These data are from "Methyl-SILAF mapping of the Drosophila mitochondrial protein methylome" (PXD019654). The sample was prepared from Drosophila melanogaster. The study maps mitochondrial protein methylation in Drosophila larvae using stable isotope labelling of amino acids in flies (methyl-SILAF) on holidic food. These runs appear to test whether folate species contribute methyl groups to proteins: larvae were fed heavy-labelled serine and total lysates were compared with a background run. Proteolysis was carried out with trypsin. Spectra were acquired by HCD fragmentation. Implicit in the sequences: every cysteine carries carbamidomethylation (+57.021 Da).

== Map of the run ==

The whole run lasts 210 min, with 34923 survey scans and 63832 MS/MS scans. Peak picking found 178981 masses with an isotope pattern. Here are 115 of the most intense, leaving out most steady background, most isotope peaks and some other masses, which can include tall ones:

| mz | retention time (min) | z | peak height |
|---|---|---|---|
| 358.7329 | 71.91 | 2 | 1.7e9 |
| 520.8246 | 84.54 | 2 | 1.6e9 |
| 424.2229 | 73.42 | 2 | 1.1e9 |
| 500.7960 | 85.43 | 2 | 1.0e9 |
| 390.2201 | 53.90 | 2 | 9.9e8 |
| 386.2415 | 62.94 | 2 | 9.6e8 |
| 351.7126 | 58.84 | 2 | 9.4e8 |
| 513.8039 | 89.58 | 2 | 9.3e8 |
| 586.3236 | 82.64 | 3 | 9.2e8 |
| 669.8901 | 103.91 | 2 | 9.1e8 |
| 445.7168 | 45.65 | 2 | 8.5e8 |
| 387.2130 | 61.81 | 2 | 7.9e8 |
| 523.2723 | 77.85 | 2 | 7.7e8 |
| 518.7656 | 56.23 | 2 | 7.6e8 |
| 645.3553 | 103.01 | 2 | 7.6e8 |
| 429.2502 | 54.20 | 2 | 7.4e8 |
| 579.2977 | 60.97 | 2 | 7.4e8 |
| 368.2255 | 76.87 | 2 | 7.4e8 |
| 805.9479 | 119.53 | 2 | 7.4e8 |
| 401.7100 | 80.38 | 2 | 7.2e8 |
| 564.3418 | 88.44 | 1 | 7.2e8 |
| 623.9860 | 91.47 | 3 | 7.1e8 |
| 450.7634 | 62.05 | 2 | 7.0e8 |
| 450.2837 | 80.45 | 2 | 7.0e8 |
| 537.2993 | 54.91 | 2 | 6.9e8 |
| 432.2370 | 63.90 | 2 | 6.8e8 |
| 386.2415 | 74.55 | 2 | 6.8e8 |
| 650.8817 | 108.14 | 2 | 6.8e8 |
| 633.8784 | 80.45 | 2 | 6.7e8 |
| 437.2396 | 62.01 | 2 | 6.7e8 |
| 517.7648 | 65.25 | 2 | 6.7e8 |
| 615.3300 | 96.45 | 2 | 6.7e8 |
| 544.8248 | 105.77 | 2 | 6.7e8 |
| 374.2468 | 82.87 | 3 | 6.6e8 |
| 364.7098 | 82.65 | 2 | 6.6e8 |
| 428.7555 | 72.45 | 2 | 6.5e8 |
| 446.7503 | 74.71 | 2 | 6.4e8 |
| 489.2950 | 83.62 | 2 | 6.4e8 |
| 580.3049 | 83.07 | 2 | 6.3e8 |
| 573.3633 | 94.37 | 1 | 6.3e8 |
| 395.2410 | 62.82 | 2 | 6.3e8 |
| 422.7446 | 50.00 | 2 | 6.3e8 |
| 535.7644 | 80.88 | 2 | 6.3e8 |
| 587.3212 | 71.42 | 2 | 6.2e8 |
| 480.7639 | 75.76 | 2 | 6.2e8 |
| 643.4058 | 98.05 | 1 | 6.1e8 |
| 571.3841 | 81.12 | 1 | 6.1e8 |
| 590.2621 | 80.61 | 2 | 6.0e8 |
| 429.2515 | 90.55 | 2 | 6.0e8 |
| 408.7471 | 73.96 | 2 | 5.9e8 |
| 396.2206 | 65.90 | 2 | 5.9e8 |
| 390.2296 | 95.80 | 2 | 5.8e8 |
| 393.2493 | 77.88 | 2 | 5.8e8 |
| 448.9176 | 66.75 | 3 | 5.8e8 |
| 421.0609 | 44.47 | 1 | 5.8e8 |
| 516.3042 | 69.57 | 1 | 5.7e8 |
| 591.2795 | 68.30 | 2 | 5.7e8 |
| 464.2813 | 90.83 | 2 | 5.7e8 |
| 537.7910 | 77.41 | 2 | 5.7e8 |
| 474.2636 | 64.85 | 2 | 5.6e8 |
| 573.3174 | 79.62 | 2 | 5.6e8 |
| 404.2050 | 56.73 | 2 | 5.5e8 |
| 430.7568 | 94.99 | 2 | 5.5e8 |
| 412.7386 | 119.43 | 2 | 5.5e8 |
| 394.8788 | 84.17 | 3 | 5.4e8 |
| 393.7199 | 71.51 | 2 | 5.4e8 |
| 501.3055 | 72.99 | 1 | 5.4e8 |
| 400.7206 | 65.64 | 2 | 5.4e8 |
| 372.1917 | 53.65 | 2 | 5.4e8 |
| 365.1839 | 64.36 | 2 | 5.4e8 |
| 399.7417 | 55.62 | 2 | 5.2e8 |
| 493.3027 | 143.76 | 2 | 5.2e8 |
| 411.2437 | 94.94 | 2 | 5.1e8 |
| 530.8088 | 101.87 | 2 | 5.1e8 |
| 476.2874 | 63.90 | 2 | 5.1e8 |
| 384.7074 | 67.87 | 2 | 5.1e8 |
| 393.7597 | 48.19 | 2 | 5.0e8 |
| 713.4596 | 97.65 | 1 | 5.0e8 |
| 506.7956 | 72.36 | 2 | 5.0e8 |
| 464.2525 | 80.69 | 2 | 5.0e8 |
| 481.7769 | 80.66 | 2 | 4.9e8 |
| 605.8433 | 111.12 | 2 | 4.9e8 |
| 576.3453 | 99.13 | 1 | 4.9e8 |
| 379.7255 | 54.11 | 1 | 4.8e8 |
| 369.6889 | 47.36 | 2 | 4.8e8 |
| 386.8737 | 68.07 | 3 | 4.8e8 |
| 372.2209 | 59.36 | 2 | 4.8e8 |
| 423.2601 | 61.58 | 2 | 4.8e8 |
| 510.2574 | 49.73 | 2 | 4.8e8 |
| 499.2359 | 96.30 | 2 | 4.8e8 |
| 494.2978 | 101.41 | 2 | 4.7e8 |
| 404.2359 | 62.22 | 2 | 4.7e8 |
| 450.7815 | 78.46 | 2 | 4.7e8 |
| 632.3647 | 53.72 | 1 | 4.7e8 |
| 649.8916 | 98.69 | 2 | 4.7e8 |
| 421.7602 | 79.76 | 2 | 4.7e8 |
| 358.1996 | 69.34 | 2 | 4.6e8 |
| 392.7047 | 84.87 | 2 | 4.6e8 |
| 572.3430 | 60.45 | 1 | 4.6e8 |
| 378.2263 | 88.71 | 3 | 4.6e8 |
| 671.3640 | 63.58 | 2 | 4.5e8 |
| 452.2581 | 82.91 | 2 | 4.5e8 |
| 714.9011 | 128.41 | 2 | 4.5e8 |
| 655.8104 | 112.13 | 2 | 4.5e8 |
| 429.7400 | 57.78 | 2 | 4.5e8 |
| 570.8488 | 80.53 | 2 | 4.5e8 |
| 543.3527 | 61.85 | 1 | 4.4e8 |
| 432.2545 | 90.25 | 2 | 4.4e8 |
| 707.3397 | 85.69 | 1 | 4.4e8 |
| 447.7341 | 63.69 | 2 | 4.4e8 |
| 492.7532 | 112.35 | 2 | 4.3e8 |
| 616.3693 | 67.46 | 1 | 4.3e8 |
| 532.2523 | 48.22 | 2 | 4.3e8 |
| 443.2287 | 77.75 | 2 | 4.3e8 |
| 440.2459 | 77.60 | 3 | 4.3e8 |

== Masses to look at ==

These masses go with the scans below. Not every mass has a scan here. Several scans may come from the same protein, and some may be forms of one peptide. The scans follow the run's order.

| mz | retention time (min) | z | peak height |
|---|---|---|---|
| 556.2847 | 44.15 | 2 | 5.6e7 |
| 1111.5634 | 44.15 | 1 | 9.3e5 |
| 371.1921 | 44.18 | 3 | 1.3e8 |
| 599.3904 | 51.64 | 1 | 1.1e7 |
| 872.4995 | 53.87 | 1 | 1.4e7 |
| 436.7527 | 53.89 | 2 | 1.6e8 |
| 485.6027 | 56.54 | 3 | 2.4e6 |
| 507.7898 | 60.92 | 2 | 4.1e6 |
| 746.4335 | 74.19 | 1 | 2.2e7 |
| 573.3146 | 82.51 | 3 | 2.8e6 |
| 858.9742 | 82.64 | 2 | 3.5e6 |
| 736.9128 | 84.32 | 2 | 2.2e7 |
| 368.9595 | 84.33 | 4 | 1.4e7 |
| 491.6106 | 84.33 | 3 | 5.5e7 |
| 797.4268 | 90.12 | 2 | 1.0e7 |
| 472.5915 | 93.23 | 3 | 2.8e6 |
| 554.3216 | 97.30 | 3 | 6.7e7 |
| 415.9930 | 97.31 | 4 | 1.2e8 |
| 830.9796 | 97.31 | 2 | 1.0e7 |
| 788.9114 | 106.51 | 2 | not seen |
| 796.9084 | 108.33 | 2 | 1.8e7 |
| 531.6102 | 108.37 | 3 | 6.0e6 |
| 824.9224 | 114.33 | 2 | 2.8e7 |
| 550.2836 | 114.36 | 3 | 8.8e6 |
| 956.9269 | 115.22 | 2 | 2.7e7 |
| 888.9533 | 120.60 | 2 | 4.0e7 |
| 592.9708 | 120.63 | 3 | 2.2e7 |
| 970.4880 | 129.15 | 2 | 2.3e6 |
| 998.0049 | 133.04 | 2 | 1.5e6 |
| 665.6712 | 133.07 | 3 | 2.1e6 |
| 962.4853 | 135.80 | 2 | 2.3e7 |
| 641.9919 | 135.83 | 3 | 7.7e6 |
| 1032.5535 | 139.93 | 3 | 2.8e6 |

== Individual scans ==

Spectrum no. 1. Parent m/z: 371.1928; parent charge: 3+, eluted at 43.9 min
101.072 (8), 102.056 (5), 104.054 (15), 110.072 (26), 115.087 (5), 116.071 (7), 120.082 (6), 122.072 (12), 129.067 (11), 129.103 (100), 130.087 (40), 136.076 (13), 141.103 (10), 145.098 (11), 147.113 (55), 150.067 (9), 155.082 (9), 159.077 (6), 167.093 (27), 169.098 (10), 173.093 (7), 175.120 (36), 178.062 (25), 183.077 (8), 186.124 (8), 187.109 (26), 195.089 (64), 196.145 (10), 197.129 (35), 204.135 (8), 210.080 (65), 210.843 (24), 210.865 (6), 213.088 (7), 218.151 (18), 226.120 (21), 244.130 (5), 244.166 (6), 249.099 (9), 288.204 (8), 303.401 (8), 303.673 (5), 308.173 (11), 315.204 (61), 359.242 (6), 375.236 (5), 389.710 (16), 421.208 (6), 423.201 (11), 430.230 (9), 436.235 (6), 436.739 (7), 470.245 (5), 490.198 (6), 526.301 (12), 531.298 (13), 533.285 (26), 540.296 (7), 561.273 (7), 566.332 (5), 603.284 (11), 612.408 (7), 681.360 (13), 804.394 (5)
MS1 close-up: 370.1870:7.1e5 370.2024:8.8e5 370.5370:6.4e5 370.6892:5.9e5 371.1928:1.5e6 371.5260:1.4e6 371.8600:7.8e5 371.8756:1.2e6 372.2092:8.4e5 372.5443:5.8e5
Match: GHLDKMDPAK - 0.99
From: ATP synthase subunit alpha, mitochondrial (blw, P35381)
Assigned peaks: 104.054 Imm-M; 110.072 Imm-H; 129.103 y1-H2O; 130.087 y1-NH3; 147.113 y1; 167.093 a2; 195.089 b2; 218.151 y2; 308.173 b3; 315.204 y3; 423.201 b4; 430.230 y4; 490.198 internal DKMD; 533.285 b5-H2O; 561.273 y5; 804.394 y7

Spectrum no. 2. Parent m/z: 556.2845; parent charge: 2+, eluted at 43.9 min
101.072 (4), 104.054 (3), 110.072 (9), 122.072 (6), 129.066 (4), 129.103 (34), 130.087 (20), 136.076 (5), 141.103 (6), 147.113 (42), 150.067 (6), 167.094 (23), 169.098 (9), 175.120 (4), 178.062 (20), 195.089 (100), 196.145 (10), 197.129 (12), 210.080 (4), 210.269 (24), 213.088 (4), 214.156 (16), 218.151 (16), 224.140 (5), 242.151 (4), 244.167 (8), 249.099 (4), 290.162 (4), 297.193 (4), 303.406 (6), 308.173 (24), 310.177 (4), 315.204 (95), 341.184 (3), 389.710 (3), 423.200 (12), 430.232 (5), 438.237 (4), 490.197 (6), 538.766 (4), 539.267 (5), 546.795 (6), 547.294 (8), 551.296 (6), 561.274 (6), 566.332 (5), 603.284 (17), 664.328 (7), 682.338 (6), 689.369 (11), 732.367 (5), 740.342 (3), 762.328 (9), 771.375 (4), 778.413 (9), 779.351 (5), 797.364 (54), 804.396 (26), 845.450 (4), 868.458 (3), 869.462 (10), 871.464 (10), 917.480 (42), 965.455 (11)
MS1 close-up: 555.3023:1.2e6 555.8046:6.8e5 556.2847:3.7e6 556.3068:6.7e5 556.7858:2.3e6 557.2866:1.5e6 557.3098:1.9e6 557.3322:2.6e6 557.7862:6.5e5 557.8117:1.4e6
The same neutral mass as scan 1, at another charge and at about the same time. Shared peaks include that scan's b3, b4, y1, y2, y3, y4, y5 and y7.
Match: GHLDKMDPAK - 0.99
From: ATP synthase subunit alpha, mitochondrial (blw, P35381)
Assigned peaks: 104.054 Imm-M; 110.072 Imm-H; 129.103 y1-H2O; 130.087 y1-NH3; 141.103 internal PA-CO; 147.113 y1; 167.094 a2; 169.098 internal PA; 195.089 b2; 213.088 internal DP; 218.151 y2; 290.162 b3-H2O; 297.193 y3-H2O; 308.173 b3; 315.204 y3; 423.200 b4; 430.232 y4; 490.197 internal DKMD; 551.296 b5; 561.274 y5; 664.328 b6-H2O; 682.338 b6; 689.369 y6; 779.351 b7-H2O; 797.364 b7; 804.396 y7; 917.480 y8; 965.455 b9

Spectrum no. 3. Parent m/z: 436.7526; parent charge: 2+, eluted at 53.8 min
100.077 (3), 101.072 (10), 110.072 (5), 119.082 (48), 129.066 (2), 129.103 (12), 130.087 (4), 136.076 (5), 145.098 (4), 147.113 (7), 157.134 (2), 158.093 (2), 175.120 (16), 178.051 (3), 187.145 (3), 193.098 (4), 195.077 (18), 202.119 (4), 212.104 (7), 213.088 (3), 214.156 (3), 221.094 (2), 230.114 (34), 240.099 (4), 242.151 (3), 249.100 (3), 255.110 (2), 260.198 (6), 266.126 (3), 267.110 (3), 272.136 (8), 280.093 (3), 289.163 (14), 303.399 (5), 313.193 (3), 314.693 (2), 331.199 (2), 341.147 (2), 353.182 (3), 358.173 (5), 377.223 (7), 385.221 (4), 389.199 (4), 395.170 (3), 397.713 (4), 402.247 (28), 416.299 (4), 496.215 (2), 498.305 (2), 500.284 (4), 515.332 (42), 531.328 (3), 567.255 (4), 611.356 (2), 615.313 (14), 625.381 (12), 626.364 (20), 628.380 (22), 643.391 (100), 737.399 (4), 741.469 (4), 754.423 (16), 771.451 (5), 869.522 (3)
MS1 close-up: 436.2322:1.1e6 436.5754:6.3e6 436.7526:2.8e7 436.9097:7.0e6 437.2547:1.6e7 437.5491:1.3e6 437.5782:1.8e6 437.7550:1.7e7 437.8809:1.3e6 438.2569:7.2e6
Match: TQQLLNR - 0.99
From: ATP synthase subunit alpha, mitochondrial (blw, P35381)
Assigned peaks: 101.072 Imm-Q; 158.093 y1-NH3; 175.120 y1; 202.119 a2; 212.104 b2-H2O; 213.088 b2-NH3; 214.156 internal QL-CO; 230.114 b2; 242.151 internal QL; 272.136 y2-NH3; 289.163 y2; 341.147 b3-NH3; 358.173 b3; 385.221 y3-NH3; 402.247 y3; 498.305 y4-NH3; 515.332 y4; 626.364 y5-NH3; 643.391 y5; 754.423 y6-NH3; 771.451 y6

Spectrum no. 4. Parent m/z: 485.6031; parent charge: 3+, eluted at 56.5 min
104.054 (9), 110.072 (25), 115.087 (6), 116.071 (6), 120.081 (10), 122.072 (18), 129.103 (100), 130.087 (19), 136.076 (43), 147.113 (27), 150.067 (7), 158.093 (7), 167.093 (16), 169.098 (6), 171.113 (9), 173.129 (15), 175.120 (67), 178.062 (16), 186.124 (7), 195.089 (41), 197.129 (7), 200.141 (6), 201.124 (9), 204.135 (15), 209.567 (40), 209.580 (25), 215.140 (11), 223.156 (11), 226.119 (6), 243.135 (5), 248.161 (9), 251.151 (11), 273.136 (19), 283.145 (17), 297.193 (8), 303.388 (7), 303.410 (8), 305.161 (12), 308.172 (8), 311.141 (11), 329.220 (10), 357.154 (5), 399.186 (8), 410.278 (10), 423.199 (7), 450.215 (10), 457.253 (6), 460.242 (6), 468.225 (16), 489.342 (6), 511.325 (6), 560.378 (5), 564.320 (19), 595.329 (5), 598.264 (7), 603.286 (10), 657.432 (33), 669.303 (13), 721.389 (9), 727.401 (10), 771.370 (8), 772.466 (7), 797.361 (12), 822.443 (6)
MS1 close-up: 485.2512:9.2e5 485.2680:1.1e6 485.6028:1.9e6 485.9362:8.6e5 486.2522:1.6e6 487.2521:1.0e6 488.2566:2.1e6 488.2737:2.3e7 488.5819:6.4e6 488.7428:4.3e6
Match: GHLDKMDPAKITK with an M+1 precursor - 0.99
From: ATP synthase subunit alpha, mitochondrial (blw, P35381)
Assigned peaks: 104.054 Imm-M; 110.072 Imm-H; 116.071 y2-NH3++; 129.103 y1-H2O; 130.087 y1-NH3; 147.113 y1; 167.093 a2; 195.089 b2; 248.161 y2; 297.193 internal PAK; 308.172 b3; 329.220 y6++; 399.186 b7++; 410.278 internal PAKI; 423.199 b4; 489.342 y4; 511.325 internal PAKIT; 560.378 y5; 657.432 y6; 727.401 prec++; 772.466 y7; 797.361 b7

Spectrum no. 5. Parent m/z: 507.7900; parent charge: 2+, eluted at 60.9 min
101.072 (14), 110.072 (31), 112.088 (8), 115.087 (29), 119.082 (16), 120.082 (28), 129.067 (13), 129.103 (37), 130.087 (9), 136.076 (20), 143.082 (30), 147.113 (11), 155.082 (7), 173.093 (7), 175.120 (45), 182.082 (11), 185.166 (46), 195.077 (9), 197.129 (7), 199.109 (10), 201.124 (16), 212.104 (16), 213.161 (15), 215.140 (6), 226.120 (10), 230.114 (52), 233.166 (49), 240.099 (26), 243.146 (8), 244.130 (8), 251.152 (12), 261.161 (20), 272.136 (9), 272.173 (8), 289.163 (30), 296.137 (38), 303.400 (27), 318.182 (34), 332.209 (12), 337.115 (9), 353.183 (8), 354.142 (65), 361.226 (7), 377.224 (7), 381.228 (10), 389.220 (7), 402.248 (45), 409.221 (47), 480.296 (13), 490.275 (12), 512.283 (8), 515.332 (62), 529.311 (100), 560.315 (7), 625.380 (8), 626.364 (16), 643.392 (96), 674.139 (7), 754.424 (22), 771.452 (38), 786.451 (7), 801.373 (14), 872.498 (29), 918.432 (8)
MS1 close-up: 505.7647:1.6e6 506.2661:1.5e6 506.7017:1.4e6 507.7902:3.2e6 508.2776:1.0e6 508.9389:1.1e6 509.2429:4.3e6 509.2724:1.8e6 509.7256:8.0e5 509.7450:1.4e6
Relative to scan 3, the neutral mass is about 142.07 Da heavier. The peaks in common include that scan's y1, y2, y3, y4, y5 and y6.
Match: AATQQLLNR - 0.99
From: ATP synthase subunit alpha, mitochondrial (blw, P35381)
Assigned peaks: 101.072 Imm-Q; 112.088 Imm-R-NH3; 115.087 a2; 143.082 b2; 175.120 y1; 226.120 b3-H2O; 244.130 b3; 272.136 y2-NH3; 289.163 y2; 402.248 y3; 515.332 y4; 626.364 y5-NH3; 643.392 y5; 754.424 y6-NH3; 771.452 y6; 872.498 y7

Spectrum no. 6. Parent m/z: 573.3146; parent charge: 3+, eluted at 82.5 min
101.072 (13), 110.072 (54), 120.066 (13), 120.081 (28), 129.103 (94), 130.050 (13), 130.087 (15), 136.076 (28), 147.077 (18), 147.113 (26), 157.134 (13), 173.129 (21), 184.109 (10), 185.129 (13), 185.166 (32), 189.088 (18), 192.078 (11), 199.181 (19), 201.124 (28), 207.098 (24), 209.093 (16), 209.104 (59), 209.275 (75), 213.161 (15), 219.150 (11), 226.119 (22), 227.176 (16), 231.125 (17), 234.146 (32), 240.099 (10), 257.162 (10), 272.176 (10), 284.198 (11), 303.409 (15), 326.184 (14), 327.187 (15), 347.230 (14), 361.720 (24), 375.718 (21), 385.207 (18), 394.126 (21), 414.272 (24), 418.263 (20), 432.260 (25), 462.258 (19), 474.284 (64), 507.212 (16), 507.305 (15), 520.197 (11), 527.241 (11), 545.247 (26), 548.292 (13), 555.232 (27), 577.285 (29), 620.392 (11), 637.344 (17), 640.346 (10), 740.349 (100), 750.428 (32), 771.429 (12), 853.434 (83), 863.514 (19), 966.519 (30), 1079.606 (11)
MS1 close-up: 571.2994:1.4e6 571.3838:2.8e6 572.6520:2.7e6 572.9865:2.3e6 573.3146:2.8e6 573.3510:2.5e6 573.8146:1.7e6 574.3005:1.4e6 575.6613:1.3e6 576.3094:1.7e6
Match: DKGKHALIIYDDLSK with an M+2 precursor - 0.90
From: ATP synthase subunit alpha, mitochondrial (blw, P35381)
Assigned peaks: 110.072 Imm-H; 129.103 y1-H2O; 130.087 y1-NH3; 136.076 Imm-Y; 147.113 y1; 226.119 b2-H2O; 234.146 y2; 347.230 y3; 375.718 b7++; 394.126 internal YDD; 432.260 b8++; 462.258 y4; 507.212 internal IYDD; 548.292 b5-H2O; 577.285 y5; 637.344 b6; 740.349 y6; 750.428 b7; 853.434 y7; 863.514 b8; 966.519 y8; 1079.606 y9

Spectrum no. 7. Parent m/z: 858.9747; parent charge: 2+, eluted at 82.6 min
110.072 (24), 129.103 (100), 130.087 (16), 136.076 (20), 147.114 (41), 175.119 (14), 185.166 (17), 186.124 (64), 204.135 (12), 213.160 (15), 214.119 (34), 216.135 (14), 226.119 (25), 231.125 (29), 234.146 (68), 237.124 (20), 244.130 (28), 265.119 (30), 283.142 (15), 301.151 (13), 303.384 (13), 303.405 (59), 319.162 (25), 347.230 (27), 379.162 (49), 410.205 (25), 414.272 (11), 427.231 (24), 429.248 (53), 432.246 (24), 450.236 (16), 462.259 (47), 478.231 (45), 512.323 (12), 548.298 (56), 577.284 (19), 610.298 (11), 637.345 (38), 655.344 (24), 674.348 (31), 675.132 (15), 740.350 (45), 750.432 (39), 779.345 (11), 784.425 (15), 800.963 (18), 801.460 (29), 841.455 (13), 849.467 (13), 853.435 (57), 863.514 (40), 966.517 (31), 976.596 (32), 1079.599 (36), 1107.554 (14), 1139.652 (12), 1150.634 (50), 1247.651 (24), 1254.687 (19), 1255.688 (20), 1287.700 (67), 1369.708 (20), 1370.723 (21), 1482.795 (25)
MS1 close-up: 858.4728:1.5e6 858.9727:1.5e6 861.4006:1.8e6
Match: DKGKHALIIYDDLSK with an M+1 precursor - 0.99
From: ATP synthase subunit alpha, mitochondrial (blw, P35381)
Assigned peaks: 110.072 Imm-H; 129.103 y1-H2O; 130.087 y1-NH3; 136.076 Imm-Y; 147.114 y1; 186.124 internal KG; 216.135 a2; 226.119 b2-H2O; 234.146 y2; 244.130 b2; 283.142 b3-H2O; 301.151 b3; 347.230 y3; 429.248 b4; 462.259 y4; 548.298 b5-H2O; 577.284 y5; 637.345 b6; 740.350 y6; 750.432 b7; 800.963 y14++; 801.460 y14++ M+1; 849.467 prec-H2O++; 853.435 y7; 863.514 b8; 966.517 y8; 976.596 b9; 1079.599 y9; 1139.652 b10; 1150.634 y10; 1254.687 b11; 1255.688 b11 M+1; 1287.700 y11; 1369.708 b12; 1482.795 b13

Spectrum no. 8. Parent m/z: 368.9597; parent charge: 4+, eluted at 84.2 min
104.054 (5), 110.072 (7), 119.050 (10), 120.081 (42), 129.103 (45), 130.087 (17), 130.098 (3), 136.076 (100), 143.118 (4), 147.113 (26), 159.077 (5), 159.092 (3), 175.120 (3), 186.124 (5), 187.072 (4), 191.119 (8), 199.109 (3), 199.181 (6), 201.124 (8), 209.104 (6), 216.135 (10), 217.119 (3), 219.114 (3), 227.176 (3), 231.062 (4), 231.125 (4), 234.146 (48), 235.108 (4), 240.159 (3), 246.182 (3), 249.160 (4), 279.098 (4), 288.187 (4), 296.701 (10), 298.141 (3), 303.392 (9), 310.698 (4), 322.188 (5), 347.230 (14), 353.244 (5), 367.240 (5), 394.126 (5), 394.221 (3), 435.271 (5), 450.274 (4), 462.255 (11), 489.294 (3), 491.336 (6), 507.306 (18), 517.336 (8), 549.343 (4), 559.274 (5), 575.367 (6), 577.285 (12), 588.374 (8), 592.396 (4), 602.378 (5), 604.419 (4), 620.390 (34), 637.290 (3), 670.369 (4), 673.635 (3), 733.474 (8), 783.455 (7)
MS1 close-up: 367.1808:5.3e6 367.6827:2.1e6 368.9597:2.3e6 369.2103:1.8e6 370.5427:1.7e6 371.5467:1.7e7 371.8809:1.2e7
Match: GKHALIIYDDLSK - 0.99
From: ATP synthase subunit alpha, mitochondrial (blw, P35381)
Assigned peaks: 110.072 Imm-H; 129.103 y1-H2O; 130.087 y1-NH3; 136.076 Imm-Y; 147.113 y1; 186.124 b2; 199.181 internal LI-CO; 201.124 internal LS; 209.104 internal HA; 216.135 y2-H2O; 217.119 y2-NH3; 227.176 internal LI; 231.062 internal DD; 234.146 y2; 279.098 internal YD; 310.698 b6++; 322.188 internal HAL; 347.230 y3; 367.240 b7++; 394.126 internal YDD; 394.221 b4; 435.271 internal HALI; 462.255 y4; 489.294 b5-H2O; 507.306 b5; 559.274 y5-H2O; 577.285 y5; 592.396 a6; 602.378 b6-H2O; 620.390 b6; 733.474 b7

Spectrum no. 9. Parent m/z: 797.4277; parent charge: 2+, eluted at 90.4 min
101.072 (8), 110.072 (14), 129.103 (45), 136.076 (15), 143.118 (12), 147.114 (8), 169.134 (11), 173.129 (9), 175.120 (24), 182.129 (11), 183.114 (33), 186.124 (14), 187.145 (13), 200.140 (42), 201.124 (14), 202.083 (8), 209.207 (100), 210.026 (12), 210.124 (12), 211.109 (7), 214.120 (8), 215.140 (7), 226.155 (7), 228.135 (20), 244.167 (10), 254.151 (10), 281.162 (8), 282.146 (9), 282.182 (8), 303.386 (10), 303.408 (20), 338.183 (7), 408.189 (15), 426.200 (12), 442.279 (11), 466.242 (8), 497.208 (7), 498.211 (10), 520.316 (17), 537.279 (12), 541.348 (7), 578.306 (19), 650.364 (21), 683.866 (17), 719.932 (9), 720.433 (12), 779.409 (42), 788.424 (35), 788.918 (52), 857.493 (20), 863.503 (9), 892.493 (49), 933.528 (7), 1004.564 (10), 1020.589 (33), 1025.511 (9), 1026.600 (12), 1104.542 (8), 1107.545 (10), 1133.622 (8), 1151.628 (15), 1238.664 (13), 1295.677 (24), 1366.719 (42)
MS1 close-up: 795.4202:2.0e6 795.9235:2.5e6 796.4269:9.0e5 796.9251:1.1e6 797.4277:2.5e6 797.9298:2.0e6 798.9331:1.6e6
Match: QVAGSMKLELAQYR - 0.99
From: ATP synthase subunit alpha, mitochondrial (blw, P35381)
Assigned peaks: 101.072 a1; 136.076 Imm-Y; 175.120 y1; 200.140 a2; 210.124 b2-H2O; 211.109 b2-NH3; 228.135 b2; 281.162 b3-H2O; 282.146 b3-NH3; 338.183 y2; 426.200 b5-NH3; 466.242 y3; 537.279 y4; 650.364 y5; 683.866 y12++; 779.409 y6; 788.424 prec-H2O++; 788.918 prec-NH3++; 892.493 y7; 1020.589 y8; 1133.622 y9-H2O; 1151.628 y9; 1238.664 y10; 1295.677 y11; 1366.719 y12

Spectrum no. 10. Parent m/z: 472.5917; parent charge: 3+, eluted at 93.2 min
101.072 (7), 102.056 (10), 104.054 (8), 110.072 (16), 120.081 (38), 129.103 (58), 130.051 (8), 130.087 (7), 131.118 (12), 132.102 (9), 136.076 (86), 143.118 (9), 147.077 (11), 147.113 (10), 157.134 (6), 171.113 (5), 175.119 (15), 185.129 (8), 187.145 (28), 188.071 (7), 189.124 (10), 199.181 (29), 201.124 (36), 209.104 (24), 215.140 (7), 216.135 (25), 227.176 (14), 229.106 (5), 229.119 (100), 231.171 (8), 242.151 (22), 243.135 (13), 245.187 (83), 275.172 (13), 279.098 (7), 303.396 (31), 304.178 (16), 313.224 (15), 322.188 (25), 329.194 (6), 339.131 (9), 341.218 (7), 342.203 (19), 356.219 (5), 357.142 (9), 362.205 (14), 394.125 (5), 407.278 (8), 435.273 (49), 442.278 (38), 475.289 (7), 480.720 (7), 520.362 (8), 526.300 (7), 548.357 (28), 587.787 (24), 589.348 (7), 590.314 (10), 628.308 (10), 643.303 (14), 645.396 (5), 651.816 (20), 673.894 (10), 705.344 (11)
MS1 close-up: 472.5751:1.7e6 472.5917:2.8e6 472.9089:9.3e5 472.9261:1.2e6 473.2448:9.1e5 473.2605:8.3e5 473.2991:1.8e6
Match: HALIIYDDLSKQ - 0.99
From: ATP synthase subunit alpha, mitochondrial (blw, P35381)
Assigned peaks: 101.072 Imm-Q; 110.072 Imm-H; 130.051 y1-NH3; 136.076 Imm-Y; 147.077 y1; 209.104 b2; 275.172 y2; 304.178 b3-H2O; 322.188 b3; 362.205 y3; 394.125 internal YDD; 407.278 a4; 435.273 b4; 475.289 y4; 520.362 a5; 548.357 b5; 590.314 y5; 705.344 y6

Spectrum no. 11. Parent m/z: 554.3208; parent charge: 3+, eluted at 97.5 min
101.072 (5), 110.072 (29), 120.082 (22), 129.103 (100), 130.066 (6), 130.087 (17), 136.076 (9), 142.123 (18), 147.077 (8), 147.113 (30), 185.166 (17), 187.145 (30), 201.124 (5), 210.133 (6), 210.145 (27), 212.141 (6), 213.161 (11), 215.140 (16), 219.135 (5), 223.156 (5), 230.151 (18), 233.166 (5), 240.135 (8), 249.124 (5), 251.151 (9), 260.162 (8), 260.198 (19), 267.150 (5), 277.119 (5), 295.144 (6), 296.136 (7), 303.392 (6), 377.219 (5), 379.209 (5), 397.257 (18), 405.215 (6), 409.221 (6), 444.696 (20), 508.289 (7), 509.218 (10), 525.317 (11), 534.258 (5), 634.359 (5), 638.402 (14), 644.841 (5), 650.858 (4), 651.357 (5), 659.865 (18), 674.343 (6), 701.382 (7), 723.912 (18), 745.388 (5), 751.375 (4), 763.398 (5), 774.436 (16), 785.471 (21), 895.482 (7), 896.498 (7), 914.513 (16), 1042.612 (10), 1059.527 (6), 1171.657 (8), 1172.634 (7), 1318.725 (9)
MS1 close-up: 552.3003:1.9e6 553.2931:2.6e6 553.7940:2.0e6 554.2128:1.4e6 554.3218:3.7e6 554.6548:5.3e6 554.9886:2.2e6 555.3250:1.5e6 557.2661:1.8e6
Match: ITKFEKEFLQHIK - 0.99
From: ATP synthase subunit alpha, mitochondrial (blw, P35381)
Assigned peaks: 101.072 Imm-Q; 110.072 Imm-H; 120.082 Imm-F; 129.103 y1-H2O; 130.087 y1-NH3; 147.113 y1; 187.145 a2; 212.141 internal TK-H2O; 215.140 b2; 223.156 internal HI-CO; 230.151 internal TK; 249.124 internal FE-CO; 251.151 internal HI; 260.198 y2; 277.119 internal FE; 377.219 internal TKF; 379.209 internal LQH; 397.257 y3; 405.215 internal KFE; 508.289 y4-NH3; 525.317 y4; 534.258 internal FEKE; 638.402 y5; 650.858 y10-H2O++; 651.357 y10-NH3++; 659.865 y10++; 701.382 b11++; 723.912 y11++; 774.436 y12++; 785.471 y6; 896.498 y7-H2O; 914.513 y7; 1042.612 y8; 1171.657 y9; 1318.725 y10

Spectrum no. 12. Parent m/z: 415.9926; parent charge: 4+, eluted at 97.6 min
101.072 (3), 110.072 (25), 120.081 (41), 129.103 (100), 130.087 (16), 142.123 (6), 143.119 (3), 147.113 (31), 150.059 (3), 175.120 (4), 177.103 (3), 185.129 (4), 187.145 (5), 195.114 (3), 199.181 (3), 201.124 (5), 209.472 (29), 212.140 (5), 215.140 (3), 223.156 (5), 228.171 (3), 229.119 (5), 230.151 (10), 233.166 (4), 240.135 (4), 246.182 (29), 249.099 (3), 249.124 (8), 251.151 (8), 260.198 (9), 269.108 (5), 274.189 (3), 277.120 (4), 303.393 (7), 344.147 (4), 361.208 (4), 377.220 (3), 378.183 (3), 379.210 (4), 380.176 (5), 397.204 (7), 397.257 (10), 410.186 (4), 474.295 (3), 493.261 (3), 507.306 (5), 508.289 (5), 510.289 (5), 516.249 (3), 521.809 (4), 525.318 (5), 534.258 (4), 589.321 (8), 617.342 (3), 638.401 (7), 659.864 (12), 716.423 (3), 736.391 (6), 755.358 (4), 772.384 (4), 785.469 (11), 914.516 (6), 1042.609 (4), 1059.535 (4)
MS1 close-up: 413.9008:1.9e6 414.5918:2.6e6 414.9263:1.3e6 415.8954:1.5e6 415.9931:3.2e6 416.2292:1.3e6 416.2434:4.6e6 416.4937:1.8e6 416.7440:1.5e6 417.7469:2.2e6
Same neutral mass as scan 11, at another charge and at about the same time. Shared peaks include that scan's y2, y3, y4, y5, y6, y7, y8 and y10++.
Match: ITKFEKEFLQHIK - 0.99
From: ATP synthase subunit alpha, mitochondrial (blw, P35381)
Assigned peaks: 101.072 Imm-Q; 110.072 Imm-H; 120.081 Imm-F; 129.103 y1-H2O; 130.087 y1-NH3; 147.113 y1; 187.145 a2; 215.140 b2; 260.198 y2; 377.220 internal TKF; 379.210 internal LQH; 397.257 y3; 507.306 y4-H2O; 508.289 y4-NH3; 521.809 y8++; 525.318 y4; 534.258 internal FEKE; 638.401 y5; 659.864 y10++; 785.469 y6; 914.516 y7; 1042.609 y8

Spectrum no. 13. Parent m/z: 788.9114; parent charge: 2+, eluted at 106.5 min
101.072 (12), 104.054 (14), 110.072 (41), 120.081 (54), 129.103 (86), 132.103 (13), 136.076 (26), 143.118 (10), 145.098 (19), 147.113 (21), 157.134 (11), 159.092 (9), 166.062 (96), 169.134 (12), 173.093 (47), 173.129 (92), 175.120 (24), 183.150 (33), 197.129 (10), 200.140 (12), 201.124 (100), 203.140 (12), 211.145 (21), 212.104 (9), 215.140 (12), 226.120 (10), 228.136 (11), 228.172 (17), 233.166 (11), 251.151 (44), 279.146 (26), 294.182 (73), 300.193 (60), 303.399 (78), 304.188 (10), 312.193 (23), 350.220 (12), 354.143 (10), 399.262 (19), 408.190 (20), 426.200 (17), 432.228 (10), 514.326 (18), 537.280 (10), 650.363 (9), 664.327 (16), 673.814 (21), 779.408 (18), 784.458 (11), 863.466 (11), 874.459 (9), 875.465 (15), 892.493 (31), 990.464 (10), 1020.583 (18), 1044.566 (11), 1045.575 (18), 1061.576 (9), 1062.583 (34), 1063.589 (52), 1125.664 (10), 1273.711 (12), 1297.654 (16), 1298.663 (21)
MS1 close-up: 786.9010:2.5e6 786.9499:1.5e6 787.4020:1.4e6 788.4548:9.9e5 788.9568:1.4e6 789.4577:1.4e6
Relative to scan 9, the neutral mass is about 17.03 Da lighter. Shared peaks include scan 9's y1, y4, y5, y6, y7 and y8.
Match: [-17.0265]-QVAGSMKLELAQYR - 0.90
From: ATP synthase subunit alpha, mitochondrial (blw, P35381)
Assigned peaks: 101.072 Imm-Q; 104.054 Imm-M; 136.076 Imm-Y; 175.120 y1; 408.190 b5-H2O; 426.200 b5; 537.280 y4; 650.363 y5; 779.408 y6; 875.465 y7-NH3; 892.493 y7; 1020.583 y8

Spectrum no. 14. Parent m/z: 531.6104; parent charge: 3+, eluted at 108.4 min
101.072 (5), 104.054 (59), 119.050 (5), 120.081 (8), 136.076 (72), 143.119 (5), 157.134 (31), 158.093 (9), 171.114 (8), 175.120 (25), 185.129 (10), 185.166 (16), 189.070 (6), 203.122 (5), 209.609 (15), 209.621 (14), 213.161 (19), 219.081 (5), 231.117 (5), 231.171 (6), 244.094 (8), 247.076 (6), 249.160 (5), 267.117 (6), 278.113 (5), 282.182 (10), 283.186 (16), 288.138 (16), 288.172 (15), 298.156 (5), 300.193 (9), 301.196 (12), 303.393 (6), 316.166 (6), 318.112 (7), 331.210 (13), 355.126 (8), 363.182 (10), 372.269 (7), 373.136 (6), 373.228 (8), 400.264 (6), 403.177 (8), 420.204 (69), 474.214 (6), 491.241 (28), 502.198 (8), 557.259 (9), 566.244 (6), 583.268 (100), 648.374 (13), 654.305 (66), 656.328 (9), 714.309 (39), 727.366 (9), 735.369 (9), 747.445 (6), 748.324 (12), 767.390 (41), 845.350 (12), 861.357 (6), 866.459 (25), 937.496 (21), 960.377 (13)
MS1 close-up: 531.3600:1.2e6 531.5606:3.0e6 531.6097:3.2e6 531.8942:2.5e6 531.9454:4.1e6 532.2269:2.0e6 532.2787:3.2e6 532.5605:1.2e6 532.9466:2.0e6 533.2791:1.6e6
Match: AIEDQVAVIYCGVR - 0.99
From: ATP synthase subunit alpha, mitochondrial (blw, P35381)
Assigned peaks: 101.072 Imm-Q; 136.076 Imm-Y; 157.134 a2; 158.093 y1-NH3; 175.120 y1; 185.129 b2; 331.210 y3; 355.126 internal EDQ-H2O; 373.136 internal EDQ; 474.214 y4-NH3; 491.241 y4; 557.259 b5; 654.305 y5; 656.328 b6; 727.366 b7; 767.390 y6; 866.459 y7; 937.496 y8

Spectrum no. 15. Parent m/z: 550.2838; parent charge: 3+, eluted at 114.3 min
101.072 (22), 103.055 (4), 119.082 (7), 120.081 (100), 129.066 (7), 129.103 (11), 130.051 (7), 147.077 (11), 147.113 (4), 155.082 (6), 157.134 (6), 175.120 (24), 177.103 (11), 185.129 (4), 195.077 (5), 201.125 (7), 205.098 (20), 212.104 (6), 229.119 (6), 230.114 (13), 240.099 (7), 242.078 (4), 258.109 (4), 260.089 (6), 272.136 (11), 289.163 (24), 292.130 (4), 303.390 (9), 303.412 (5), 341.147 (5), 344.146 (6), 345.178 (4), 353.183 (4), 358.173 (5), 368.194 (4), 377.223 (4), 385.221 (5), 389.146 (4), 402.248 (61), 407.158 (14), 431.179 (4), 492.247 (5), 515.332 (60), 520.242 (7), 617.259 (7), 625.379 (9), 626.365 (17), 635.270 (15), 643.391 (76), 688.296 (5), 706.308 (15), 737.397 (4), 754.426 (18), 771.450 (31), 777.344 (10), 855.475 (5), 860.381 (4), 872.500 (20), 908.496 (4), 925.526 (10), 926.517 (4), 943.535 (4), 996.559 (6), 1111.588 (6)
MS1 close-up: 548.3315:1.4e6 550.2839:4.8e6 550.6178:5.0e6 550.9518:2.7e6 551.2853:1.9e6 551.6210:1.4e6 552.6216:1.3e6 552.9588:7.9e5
Relative to scan 5, the neutral mass is about 634.26 Da heavier. The peaks in common include scan 5's y1, y2, y3, y4, y5, y6 and y7. Shifted by that mass: scan 5's b2 to 777.344 (b8 here).
Match: FGSDLDAATQQLLNR - 0.99
From: ATP synthase subunit alpha, mitochondrial (blw, P35381)
Assigned peaks: 101.072 Imm-Q; 120.081 Imm-F; 175.120 y1; 177.103 a2; 201.125 internal DL-CO; 205.098 b2; 212.104 internal TQ-H2O; 229.119 internal DL; 230.114 internal TQ; 242.078 internal GSD-H2O; 258.109 internal DAA; 260.089 internal GSD; 272.136 y2-NH3; 289.163 y2; 292.130 b3; 344.146 internal DLD; 358.173 internal TQQ; 385.221 y3-NH3; 389.146 b4-H2O; 402.248 y3; 407.158 b4; 431.179 internal SDLD; 492.247 a5; 515.332 y4; 520.242 b5; 617.259 b6-H2O; 626.365 y5-NH3; 635.270 b6; 643.391 y5; 688.296 b7-H2O; 706.308 b7; 754.426 y6-NH3; 771.450 y6; 777.344 b8; 855.475 y7-NH3; 860.381 b9-H2O; 872.500 y7; 925.526 y8-H2O; 926.517 y8-NH3; 943.535 y8; 996.559 y9-H2O; 1111.588 y10-H2O

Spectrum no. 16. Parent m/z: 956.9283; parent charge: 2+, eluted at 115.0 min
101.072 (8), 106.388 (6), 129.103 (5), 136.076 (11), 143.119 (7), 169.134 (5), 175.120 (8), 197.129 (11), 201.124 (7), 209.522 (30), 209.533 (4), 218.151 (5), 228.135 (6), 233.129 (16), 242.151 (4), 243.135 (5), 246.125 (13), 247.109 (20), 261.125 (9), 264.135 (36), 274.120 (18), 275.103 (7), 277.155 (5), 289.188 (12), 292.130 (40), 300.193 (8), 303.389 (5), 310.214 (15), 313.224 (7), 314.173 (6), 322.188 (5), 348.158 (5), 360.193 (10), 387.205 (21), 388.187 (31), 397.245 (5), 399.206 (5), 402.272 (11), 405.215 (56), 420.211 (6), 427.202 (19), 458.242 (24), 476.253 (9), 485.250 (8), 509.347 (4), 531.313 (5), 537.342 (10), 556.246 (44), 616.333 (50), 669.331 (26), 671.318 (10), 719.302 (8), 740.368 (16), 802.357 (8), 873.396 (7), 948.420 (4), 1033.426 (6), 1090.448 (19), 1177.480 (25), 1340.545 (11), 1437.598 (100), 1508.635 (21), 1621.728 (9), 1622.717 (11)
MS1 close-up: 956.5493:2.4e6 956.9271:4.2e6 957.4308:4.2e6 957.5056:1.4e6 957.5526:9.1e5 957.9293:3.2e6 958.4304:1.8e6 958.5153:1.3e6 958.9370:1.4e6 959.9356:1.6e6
Match: QYLAPYSGCAMGEYFR - 0.99
From: ATP synthase subunit alpha, mitochondrial (blw, P35381)
Assigned peaks: 101.072 a1; 136.076 Imm-Y; 175.120 y1; 233.129 internal PY-CO; 261.125 internal PY; 264.135 a2; 274.120 b2-H2O; 275.103 b2-NH3; 277.155 internal YL; 292.130 b2; 322.188 y2; 348.158 internal PYS; 387.205 b3-H2O; 388.187 b3-NH3; 405.215 b3; 458.242 b4-H2O; 476.253 b4; 485.250 y3; 671.318 y5; 719.302 y12++; 802.357 y6; 873.396 y7; 948.420 prec-NH3++; 1033.426 y8; 1090.448 y9; 1177.480 y10; 1340.545 y11; 1437.598 y12; 1508.635 y13; 1621.728 y14; 1622.717 y14 M+1

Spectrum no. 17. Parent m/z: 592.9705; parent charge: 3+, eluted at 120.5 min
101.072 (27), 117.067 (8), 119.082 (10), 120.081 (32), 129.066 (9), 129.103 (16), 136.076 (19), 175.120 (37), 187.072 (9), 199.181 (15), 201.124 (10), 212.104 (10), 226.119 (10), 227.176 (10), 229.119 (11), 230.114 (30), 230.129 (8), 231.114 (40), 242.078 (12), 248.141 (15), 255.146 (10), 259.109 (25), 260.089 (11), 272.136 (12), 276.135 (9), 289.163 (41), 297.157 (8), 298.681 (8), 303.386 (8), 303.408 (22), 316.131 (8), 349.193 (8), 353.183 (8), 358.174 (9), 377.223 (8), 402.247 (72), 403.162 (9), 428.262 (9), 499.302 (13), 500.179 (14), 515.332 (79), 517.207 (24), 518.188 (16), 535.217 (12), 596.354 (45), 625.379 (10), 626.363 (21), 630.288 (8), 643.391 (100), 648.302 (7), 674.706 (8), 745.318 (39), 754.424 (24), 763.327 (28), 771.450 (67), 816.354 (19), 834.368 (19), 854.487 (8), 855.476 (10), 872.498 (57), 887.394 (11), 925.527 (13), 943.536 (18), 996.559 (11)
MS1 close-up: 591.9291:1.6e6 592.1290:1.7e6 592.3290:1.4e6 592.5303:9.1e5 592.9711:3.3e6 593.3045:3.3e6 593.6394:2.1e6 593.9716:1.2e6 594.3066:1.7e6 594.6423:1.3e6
Compared with scan 15, the neutral mass is about 128.06 Da heavier. Shared peaks include scan 15's y1, y2, y3, y4, y5, y6, y7 and y8. Moved by the same mass: scan 15's b4 to 535.217 (b5 here), b5 to 648.302 (b6 here), b6 to 763.327 (b7 here), b7 to 834.368 (b8 here).
Match: QFGSDLDAATQQLLNR - 0.99
From: ATP synthase subunit alpha, mitochondrial (blw, P35381)
Assigned peaks: 101.072 a1; 120.081 Imm-F; 175.120 y1; 187.072 internal DA; 199.181 internal LL-CO; 201.124 internal DL-CO; 212.104 internal TQ-H2O; 227.176 internal LL; 229.119 internal DL; 230.114 internal TQ; 242.078 internal GSD-H2O; 248.141 a2; 259.109 b2-NH3; 260.089 internal GSD; 272.136 y2-NH3; 276.135 b2; 289.163 y2; 316.131 b3-NH3; 358.174 internal TQQ; 402.247 y3; 403.162 b4-NH3; 515.332 y4; 517.207 b5-H2O; 518.188 b5-NH3; 535.217 b5; 626.363 y5-NH3; 630.288 b6-H2O; 643.391 y5; 648.302 b6; 745.318 b7-H2O; 754.424 y6-NH3; 763.327 b7; 771.450 y6; 816.354 b8-H2O; 834.368 b8; 854.487 y7-H2O; 855.476 y7-NH3; 872.498 y7; 887.394 b9-H2O; 925.527 y8-H2O; 943.536 y8; 996.559 y9-H2O

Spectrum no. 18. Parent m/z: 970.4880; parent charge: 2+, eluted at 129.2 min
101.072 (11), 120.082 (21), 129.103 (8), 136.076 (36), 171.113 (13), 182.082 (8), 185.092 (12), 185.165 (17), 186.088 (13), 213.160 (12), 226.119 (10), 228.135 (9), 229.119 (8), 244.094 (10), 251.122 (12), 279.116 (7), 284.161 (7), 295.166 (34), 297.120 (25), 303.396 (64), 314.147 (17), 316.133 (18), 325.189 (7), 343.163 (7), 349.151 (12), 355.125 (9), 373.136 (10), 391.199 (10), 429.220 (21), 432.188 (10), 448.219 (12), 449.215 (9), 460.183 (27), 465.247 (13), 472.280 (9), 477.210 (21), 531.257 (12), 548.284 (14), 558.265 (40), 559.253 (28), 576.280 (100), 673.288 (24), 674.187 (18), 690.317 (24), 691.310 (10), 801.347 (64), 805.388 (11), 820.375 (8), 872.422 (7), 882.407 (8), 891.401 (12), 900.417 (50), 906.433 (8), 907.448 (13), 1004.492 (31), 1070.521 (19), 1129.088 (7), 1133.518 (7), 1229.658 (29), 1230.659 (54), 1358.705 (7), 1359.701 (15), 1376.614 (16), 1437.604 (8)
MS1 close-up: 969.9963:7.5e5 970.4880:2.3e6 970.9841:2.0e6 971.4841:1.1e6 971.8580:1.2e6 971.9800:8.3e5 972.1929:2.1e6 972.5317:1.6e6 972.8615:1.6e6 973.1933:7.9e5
Match: QGQYVPM[+15.9949]AIEDQVAVIY - 0.90
From: ATP synthase subunit alpha, mitochondrial (blw, P35381)
Assigned peaks: 101.072 a1; 136.076 Imm-Y; 182.082 y1; 186.088 b2; 295.166 y2; 297.120 b3-NH3; 314.147 b3; 316.133 internal PM[+15.9949]A; 343.163 internal DQV; 349.151 internal GQY; 355.125 internal EDQ-H2O; 373.136 internal EDQ; 391.199 internal QYV; 429.220 internal PM[+15.9949]AI; 448.219 internal GQYV; 449.215 a4; 460.183 b4-NH3; 477.210 b4; 548.284 a5; 558.265 b5-H2O; 559.253 b5-NH3; 576.280 b5; 673.288 internal PM[+15.9949]AIED; 820.375 b7; 891.401 b8; 1004.492 b9; 1376.614 b12

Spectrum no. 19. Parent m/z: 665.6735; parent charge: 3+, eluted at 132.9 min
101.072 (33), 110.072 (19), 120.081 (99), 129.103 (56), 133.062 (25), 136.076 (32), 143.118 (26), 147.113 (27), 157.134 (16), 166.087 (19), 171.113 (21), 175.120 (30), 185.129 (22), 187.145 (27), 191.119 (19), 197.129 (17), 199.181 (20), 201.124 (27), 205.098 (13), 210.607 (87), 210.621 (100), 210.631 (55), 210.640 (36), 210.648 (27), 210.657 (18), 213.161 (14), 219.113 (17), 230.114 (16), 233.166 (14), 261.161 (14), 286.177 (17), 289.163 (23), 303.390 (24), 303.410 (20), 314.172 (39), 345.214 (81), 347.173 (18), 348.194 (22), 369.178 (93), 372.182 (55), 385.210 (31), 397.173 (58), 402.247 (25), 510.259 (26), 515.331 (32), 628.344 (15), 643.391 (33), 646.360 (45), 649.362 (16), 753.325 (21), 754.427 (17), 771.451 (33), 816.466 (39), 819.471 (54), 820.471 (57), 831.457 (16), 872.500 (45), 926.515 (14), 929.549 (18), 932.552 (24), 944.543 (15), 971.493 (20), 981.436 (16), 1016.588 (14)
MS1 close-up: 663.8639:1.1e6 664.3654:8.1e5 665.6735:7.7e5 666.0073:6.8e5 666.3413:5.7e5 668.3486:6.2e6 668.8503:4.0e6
Relative to scan 17, the neutral mass is about 218.11 Da heavier. The peaks in common include that scan's y1, y2, y3, y4, y5, y6 and y7. Shifted by that mass: that scan's b5 to 753.325 (b7 here), b7 to 981.436 (b9 here).
Match: FAQFGSDLDAATQQLLNR - 0.99
From: ATP synthase subunit alpha, mitochondrial (blw, P35381)
Assigned peaks: 101.072 Imm-Q; 120.081 Imm-F; 175.120 y1; 191.119 a2; 219.113 b2; 289.163 y2; 347.173 b3; 402.247 y3; 515.331 y4; 643.391 y5; 753.325 b7; 754.427 y6-NH3; 771.451 y6; 872.500 y7; 926.515 y8-NH3; 981.436 b9

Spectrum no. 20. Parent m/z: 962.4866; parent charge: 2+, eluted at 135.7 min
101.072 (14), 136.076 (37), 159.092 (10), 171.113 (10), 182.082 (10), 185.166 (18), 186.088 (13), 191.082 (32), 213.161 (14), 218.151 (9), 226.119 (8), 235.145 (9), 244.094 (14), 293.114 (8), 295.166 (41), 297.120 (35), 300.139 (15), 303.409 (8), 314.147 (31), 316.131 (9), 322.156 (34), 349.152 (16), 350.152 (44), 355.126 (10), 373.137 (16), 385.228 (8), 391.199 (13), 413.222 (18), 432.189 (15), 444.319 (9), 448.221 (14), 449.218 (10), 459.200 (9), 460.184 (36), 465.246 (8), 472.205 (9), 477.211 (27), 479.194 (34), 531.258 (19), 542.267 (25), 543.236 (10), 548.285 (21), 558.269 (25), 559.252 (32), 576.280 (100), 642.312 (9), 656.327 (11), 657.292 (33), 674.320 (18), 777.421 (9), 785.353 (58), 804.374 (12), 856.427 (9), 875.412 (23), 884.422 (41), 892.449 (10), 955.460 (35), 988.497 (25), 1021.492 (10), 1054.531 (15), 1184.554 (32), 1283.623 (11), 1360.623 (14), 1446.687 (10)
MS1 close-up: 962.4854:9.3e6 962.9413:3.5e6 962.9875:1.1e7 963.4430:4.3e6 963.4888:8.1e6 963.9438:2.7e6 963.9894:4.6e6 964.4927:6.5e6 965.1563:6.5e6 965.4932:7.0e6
Against scan 18, the neutral mass is about 16.00 Da lighter. Shared peaks include scan 18's b2, b3, b4, b5, y1 and y2. Shifted by that mass: that scan's b7 to 804.374, b8 to 875.412, b9 to 988.497, b12 to 1360.623.
Match: QGQYVPMAIEDQVAVIY - 0.99
From: ATP synthase subunit alpha, mitochondrial (blw, P35381)
Assigned peaks: 101.072 a1; 136.076 Imm-Y; 182.082 y1; 186.088 b2; 295.166 y2; 297.120 b3-NH3; 300.139 internal PMA; 314.147 b3; 349.152 internal GQY; 355.126 internal EDQ-H2O; 373.137 internal EDQ; 391.199 internal QYV; 413.222 internal PMAI; 448.221 internal GQYV; 449.218 a4; 459.200 b4-H2O; 460.184 b4-NH3; 472.205 internal EDQV; 477.211 b4; 542.267 internal PMAIE; 548.285 a5; 558.269 b5-H2O; 559.252 b5-NH3; 576.280 b5; 657.292 internal PMAIED; 804.374 b7; 875.412 b8; 988.497 b9; 1360.623 b12

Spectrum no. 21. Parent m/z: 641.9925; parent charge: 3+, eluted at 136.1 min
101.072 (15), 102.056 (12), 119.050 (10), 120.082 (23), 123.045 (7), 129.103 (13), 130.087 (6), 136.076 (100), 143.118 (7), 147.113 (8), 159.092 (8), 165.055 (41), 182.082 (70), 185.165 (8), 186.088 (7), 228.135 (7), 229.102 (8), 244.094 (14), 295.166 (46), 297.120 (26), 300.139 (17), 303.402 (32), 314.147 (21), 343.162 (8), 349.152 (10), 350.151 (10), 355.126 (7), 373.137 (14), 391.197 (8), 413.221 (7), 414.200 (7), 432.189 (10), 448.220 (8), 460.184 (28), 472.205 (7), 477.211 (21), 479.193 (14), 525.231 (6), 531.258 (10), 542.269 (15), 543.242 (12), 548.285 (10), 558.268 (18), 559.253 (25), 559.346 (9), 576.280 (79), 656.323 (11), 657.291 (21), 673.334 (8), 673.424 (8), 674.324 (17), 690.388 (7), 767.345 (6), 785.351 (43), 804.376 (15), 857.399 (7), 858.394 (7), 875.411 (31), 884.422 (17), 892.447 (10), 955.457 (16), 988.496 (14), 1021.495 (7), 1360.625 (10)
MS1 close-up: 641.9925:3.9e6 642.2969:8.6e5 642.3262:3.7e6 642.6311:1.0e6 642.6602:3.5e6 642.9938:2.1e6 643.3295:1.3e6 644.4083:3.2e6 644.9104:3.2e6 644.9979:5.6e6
The same neutral mass as scan 20, in a different charge state and at about the same time. Shared peaks include that scan's b4, b5, b7, b8, b9, b12, y1 and y2.
Match: QGQYVPMAIEDQVAVIY - 0.99
From: ATP synthase subunit alpha, mitochondrial (blw, P35381)
Assigned peaks: 101.072 a1; 102.056 Imm-E; 136.076 Imm-Y; 182.082 y1; 186.088 b2; 228.135 internal QV; 229.102 internal PM; 244.094 internal DQ; 295.166 y2; 297.120 b3-NH3; 300.139 internal PMA; 314.147 b3; 343.162 internal DQV; 349.152 internal GQY; 355.126 internal EDQ-H2O; 373.137 internal EDQ; 391.197 internal QYV; 413.221 internal PMAI; 414.200 internal DQVA; 448.220 internal GQYV; 460.184 b4-NH3; 472.205 internal EDQV; 477.211 b4; 542.269 internal PMAIE; 548.285 a5; 558.268 b5-H2O; 559.253 b5-NH3; 576.280 b5; 657.291 internal PMAIED; 673.334 b6; 804.376 b7; 857.399 b8-H2O; 875.411 b8; 988.496 b9; 1360.625 b12

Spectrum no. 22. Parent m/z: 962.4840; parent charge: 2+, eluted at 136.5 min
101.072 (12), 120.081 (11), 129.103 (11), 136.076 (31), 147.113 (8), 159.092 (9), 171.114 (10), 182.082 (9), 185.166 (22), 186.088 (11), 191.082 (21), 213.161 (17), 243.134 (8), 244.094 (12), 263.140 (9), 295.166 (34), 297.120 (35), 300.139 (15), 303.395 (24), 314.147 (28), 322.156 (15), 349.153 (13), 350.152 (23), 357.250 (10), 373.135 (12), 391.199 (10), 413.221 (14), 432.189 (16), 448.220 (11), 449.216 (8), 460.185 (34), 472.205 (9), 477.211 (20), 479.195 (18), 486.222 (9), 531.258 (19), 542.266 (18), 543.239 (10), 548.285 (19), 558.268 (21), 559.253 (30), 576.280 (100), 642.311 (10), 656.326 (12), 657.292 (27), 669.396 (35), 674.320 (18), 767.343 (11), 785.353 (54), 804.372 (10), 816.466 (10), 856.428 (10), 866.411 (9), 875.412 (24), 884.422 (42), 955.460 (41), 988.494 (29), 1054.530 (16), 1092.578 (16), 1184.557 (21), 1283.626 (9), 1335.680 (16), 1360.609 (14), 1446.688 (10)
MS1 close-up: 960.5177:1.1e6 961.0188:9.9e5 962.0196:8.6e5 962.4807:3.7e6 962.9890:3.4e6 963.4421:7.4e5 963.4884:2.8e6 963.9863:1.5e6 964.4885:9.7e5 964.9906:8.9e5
The same neutral mass as scan 21, at another charge and at about the same time. The peaks in common include scan 21's b3, b4, b5, b7, b8, b9, y1 and y2.
Match: QGQYVPMAIEDQVAVIY - 0.99
From: ATP synthase subunit alpha, mitochondrial (blw, P35381)
Assigned peaks: 101.072 a1; 136.076 Imm-Y; 182.082 y1; 186.088 b2; 295.166 y2; 297.120 b3-NH3; 300.139 internal PMA; 314.147 b3; 349.153 internal GQY; 373.135 internal EDQ; 391.199 internal QYV; 413.221 internal PMAI; 448.220 internal GQYV; 449.216 a4; 460.185 b4-NH3; 472.205 internal EDQV; 477.211 b4; 486.222 internal IEDQ; 542.266 internal PMAIE; 548.285 a5; 558.268 b5-H2O; 559.253 b5-NH3; 576.280 b5; 657.292 internal PMAIED; 804.372 b7; 875.412 b8; 988.494 b9

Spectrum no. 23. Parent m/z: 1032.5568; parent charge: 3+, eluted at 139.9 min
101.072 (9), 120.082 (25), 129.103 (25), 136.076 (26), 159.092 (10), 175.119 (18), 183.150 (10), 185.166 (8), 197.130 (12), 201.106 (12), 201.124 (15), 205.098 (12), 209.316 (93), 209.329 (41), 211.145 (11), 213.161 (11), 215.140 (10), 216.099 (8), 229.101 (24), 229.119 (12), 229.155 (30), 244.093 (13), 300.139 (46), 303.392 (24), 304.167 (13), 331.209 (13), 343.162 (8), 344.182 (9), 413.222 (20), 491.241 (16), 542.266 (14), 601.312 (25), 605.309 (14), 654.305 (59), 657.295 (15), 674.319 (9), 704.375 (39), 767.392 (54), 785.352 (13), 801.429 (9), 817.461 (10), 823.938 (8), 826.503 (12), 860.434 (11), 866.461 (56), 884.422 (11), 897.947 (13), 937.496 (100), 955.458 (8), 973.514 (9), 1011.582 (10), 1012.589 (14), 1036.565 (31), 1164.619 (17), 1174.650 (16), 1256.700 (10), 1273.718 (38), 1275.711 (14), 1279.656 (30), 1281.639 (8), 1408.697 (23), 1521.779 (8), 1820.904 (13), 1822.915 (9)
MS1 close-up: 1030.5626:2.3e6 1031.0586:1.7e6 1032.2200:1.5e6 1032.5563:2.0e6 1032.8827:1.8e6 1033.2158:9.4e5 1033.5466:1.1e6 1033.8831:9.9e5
Match: LTELLKQGQYVPMAIEDQVAVIYCGVR with an M+2 precursor - 0.90
From: ATP synthase subunit alpha, mitochondrial (blw, P35381)
Assigned peaks: 101.072 Imm-Q; 136.076 Imm-Y; 175.119 y1; 185.166 internal VI-CO; 197.130 b2-H2O; 201.106 internal PM-CO; 213.161 internal VI; 215.140 b2; 216.099 internal DQ-CO; 229.101 internal PM; 244.093 internal DQ; 300.139 internal PMA; 331.209 y3; 343.162 internal DQV; 344.182 b3; 413.222 internal PMAI; 491.241 y4; 542.266 internal PMAIE; 654.305 y5; 657.295 internal PMAIED; 767.392 y6; 826.503 b7; 866.461 y7; 937.496 y8; 1011.582 b9; 1012.589 b9 M+1; 1036.565 y9; 1164.619 y10; 1174.650 b10; 1256.700 b11-NH3; 1273.718 b11; 1279.656 y11; 1408.697 y12; 1521.779 y13; 1820.904 y16

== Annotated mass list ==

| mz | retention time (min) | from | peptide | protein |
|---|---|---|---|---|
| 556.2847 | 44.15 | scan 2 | GHLDKMDPAK | blw |
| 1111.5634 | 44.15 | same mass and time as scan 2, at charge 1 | GHLDKMDPAK | blw |
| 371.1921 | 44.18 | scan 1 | GHLDKMDPAK | blw |
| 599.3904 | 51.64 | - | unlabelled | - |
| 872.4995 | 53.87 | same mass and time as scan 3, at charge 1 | TQQLLNR | blw |
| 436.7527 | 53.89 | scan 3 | TQQLLNR | blw |
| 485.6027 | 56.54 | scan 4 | GHLDKMDPAKITK with an M+1 precursor | blw |
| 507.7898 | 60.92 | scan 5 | AATQQLLNR | blw |
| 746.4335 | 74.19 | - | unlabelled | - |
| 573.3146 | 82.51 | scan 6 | DKGKHALIIYDDLSK with an M+2 precursor | blw |
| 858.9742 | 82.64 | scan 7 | DKGKHALIIYDDLSK with an M+1 precursor | blw |
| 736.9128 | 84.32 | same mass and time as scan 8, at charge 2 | GKHALIIYDDLSK | blw |
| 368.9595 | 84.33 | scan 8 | GKHALIIYDDLSK | blw |
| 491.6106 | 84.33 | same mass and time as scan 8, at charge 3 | GKHALIIYDDLSK | blw |
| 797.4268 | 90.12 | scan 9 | QVAGSMKLELAQYR | blw |
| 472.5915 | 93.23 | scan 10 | HALIIYDDLSKQ | blw |
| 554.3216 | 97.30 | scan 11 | ITKFEKEFLQHIK | blw |
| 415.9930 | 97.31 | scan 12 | ITKFEKEFLQHIK | blw |
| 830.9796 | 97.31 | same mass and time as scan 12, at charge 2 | ITKFEKEFLQHIK | blw |
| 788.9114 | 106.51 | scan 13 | [-17.0265]-QVAGSMKLELAQYR | blw |
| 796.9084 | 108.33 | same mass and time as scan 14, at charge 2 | AIEDQVAVIYCGVR | blw |
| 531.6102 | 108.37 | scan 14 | AIEDQVAVIYCGVR | blw |
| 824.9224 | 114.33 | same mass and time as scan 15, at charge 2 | FGSDLDAATQQLLNR | blw |
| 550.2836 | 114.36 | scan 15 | FGSDLDAATQQLLNR | blw |
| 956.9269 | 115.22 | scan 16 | QYLAPYSGCAMGEYFR | blw |
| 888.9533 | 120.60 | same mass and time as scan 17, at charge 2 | QFGSDLDAATQQLLNR | blw |
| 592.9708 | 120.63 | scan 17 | QFGSDLDAATQQLLNR | blw |
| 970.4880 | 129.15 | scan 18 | QGQYVPM[+15.9949]AIEDQVAVIY | blw |
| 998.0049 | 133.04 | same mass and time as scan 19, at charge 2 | FAQFGSDLDAATQQLLNR | blw |
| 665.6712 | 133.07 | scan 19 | FAQFGSDLDAATQQLLNR | blw |
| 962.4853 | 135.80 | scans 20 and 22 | QGQYVPMAIEDQVAVIY | blw |
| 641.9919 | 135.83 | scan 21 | QGQYVPMAIEDQVAVIY | blw |
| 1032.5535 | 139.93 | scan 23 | LTELLKQGQYVPMAIEDQVAVIYCGVR with an M+2 precursor | blw |

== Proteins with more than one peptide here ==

- Scans 1, 2, 3, 4, 5, 6, 7, 8, 9, 10, 11, 12, 13, 14, 15, 16, 17, 18, 19, 20, 21, 22 and 23: 16 peptides of ATP synthase subunit alpha, mitochondrial (blw, P35381). These scans cover residues 285-316, 427-440, 445-462 and 466-515 of its 552 residues.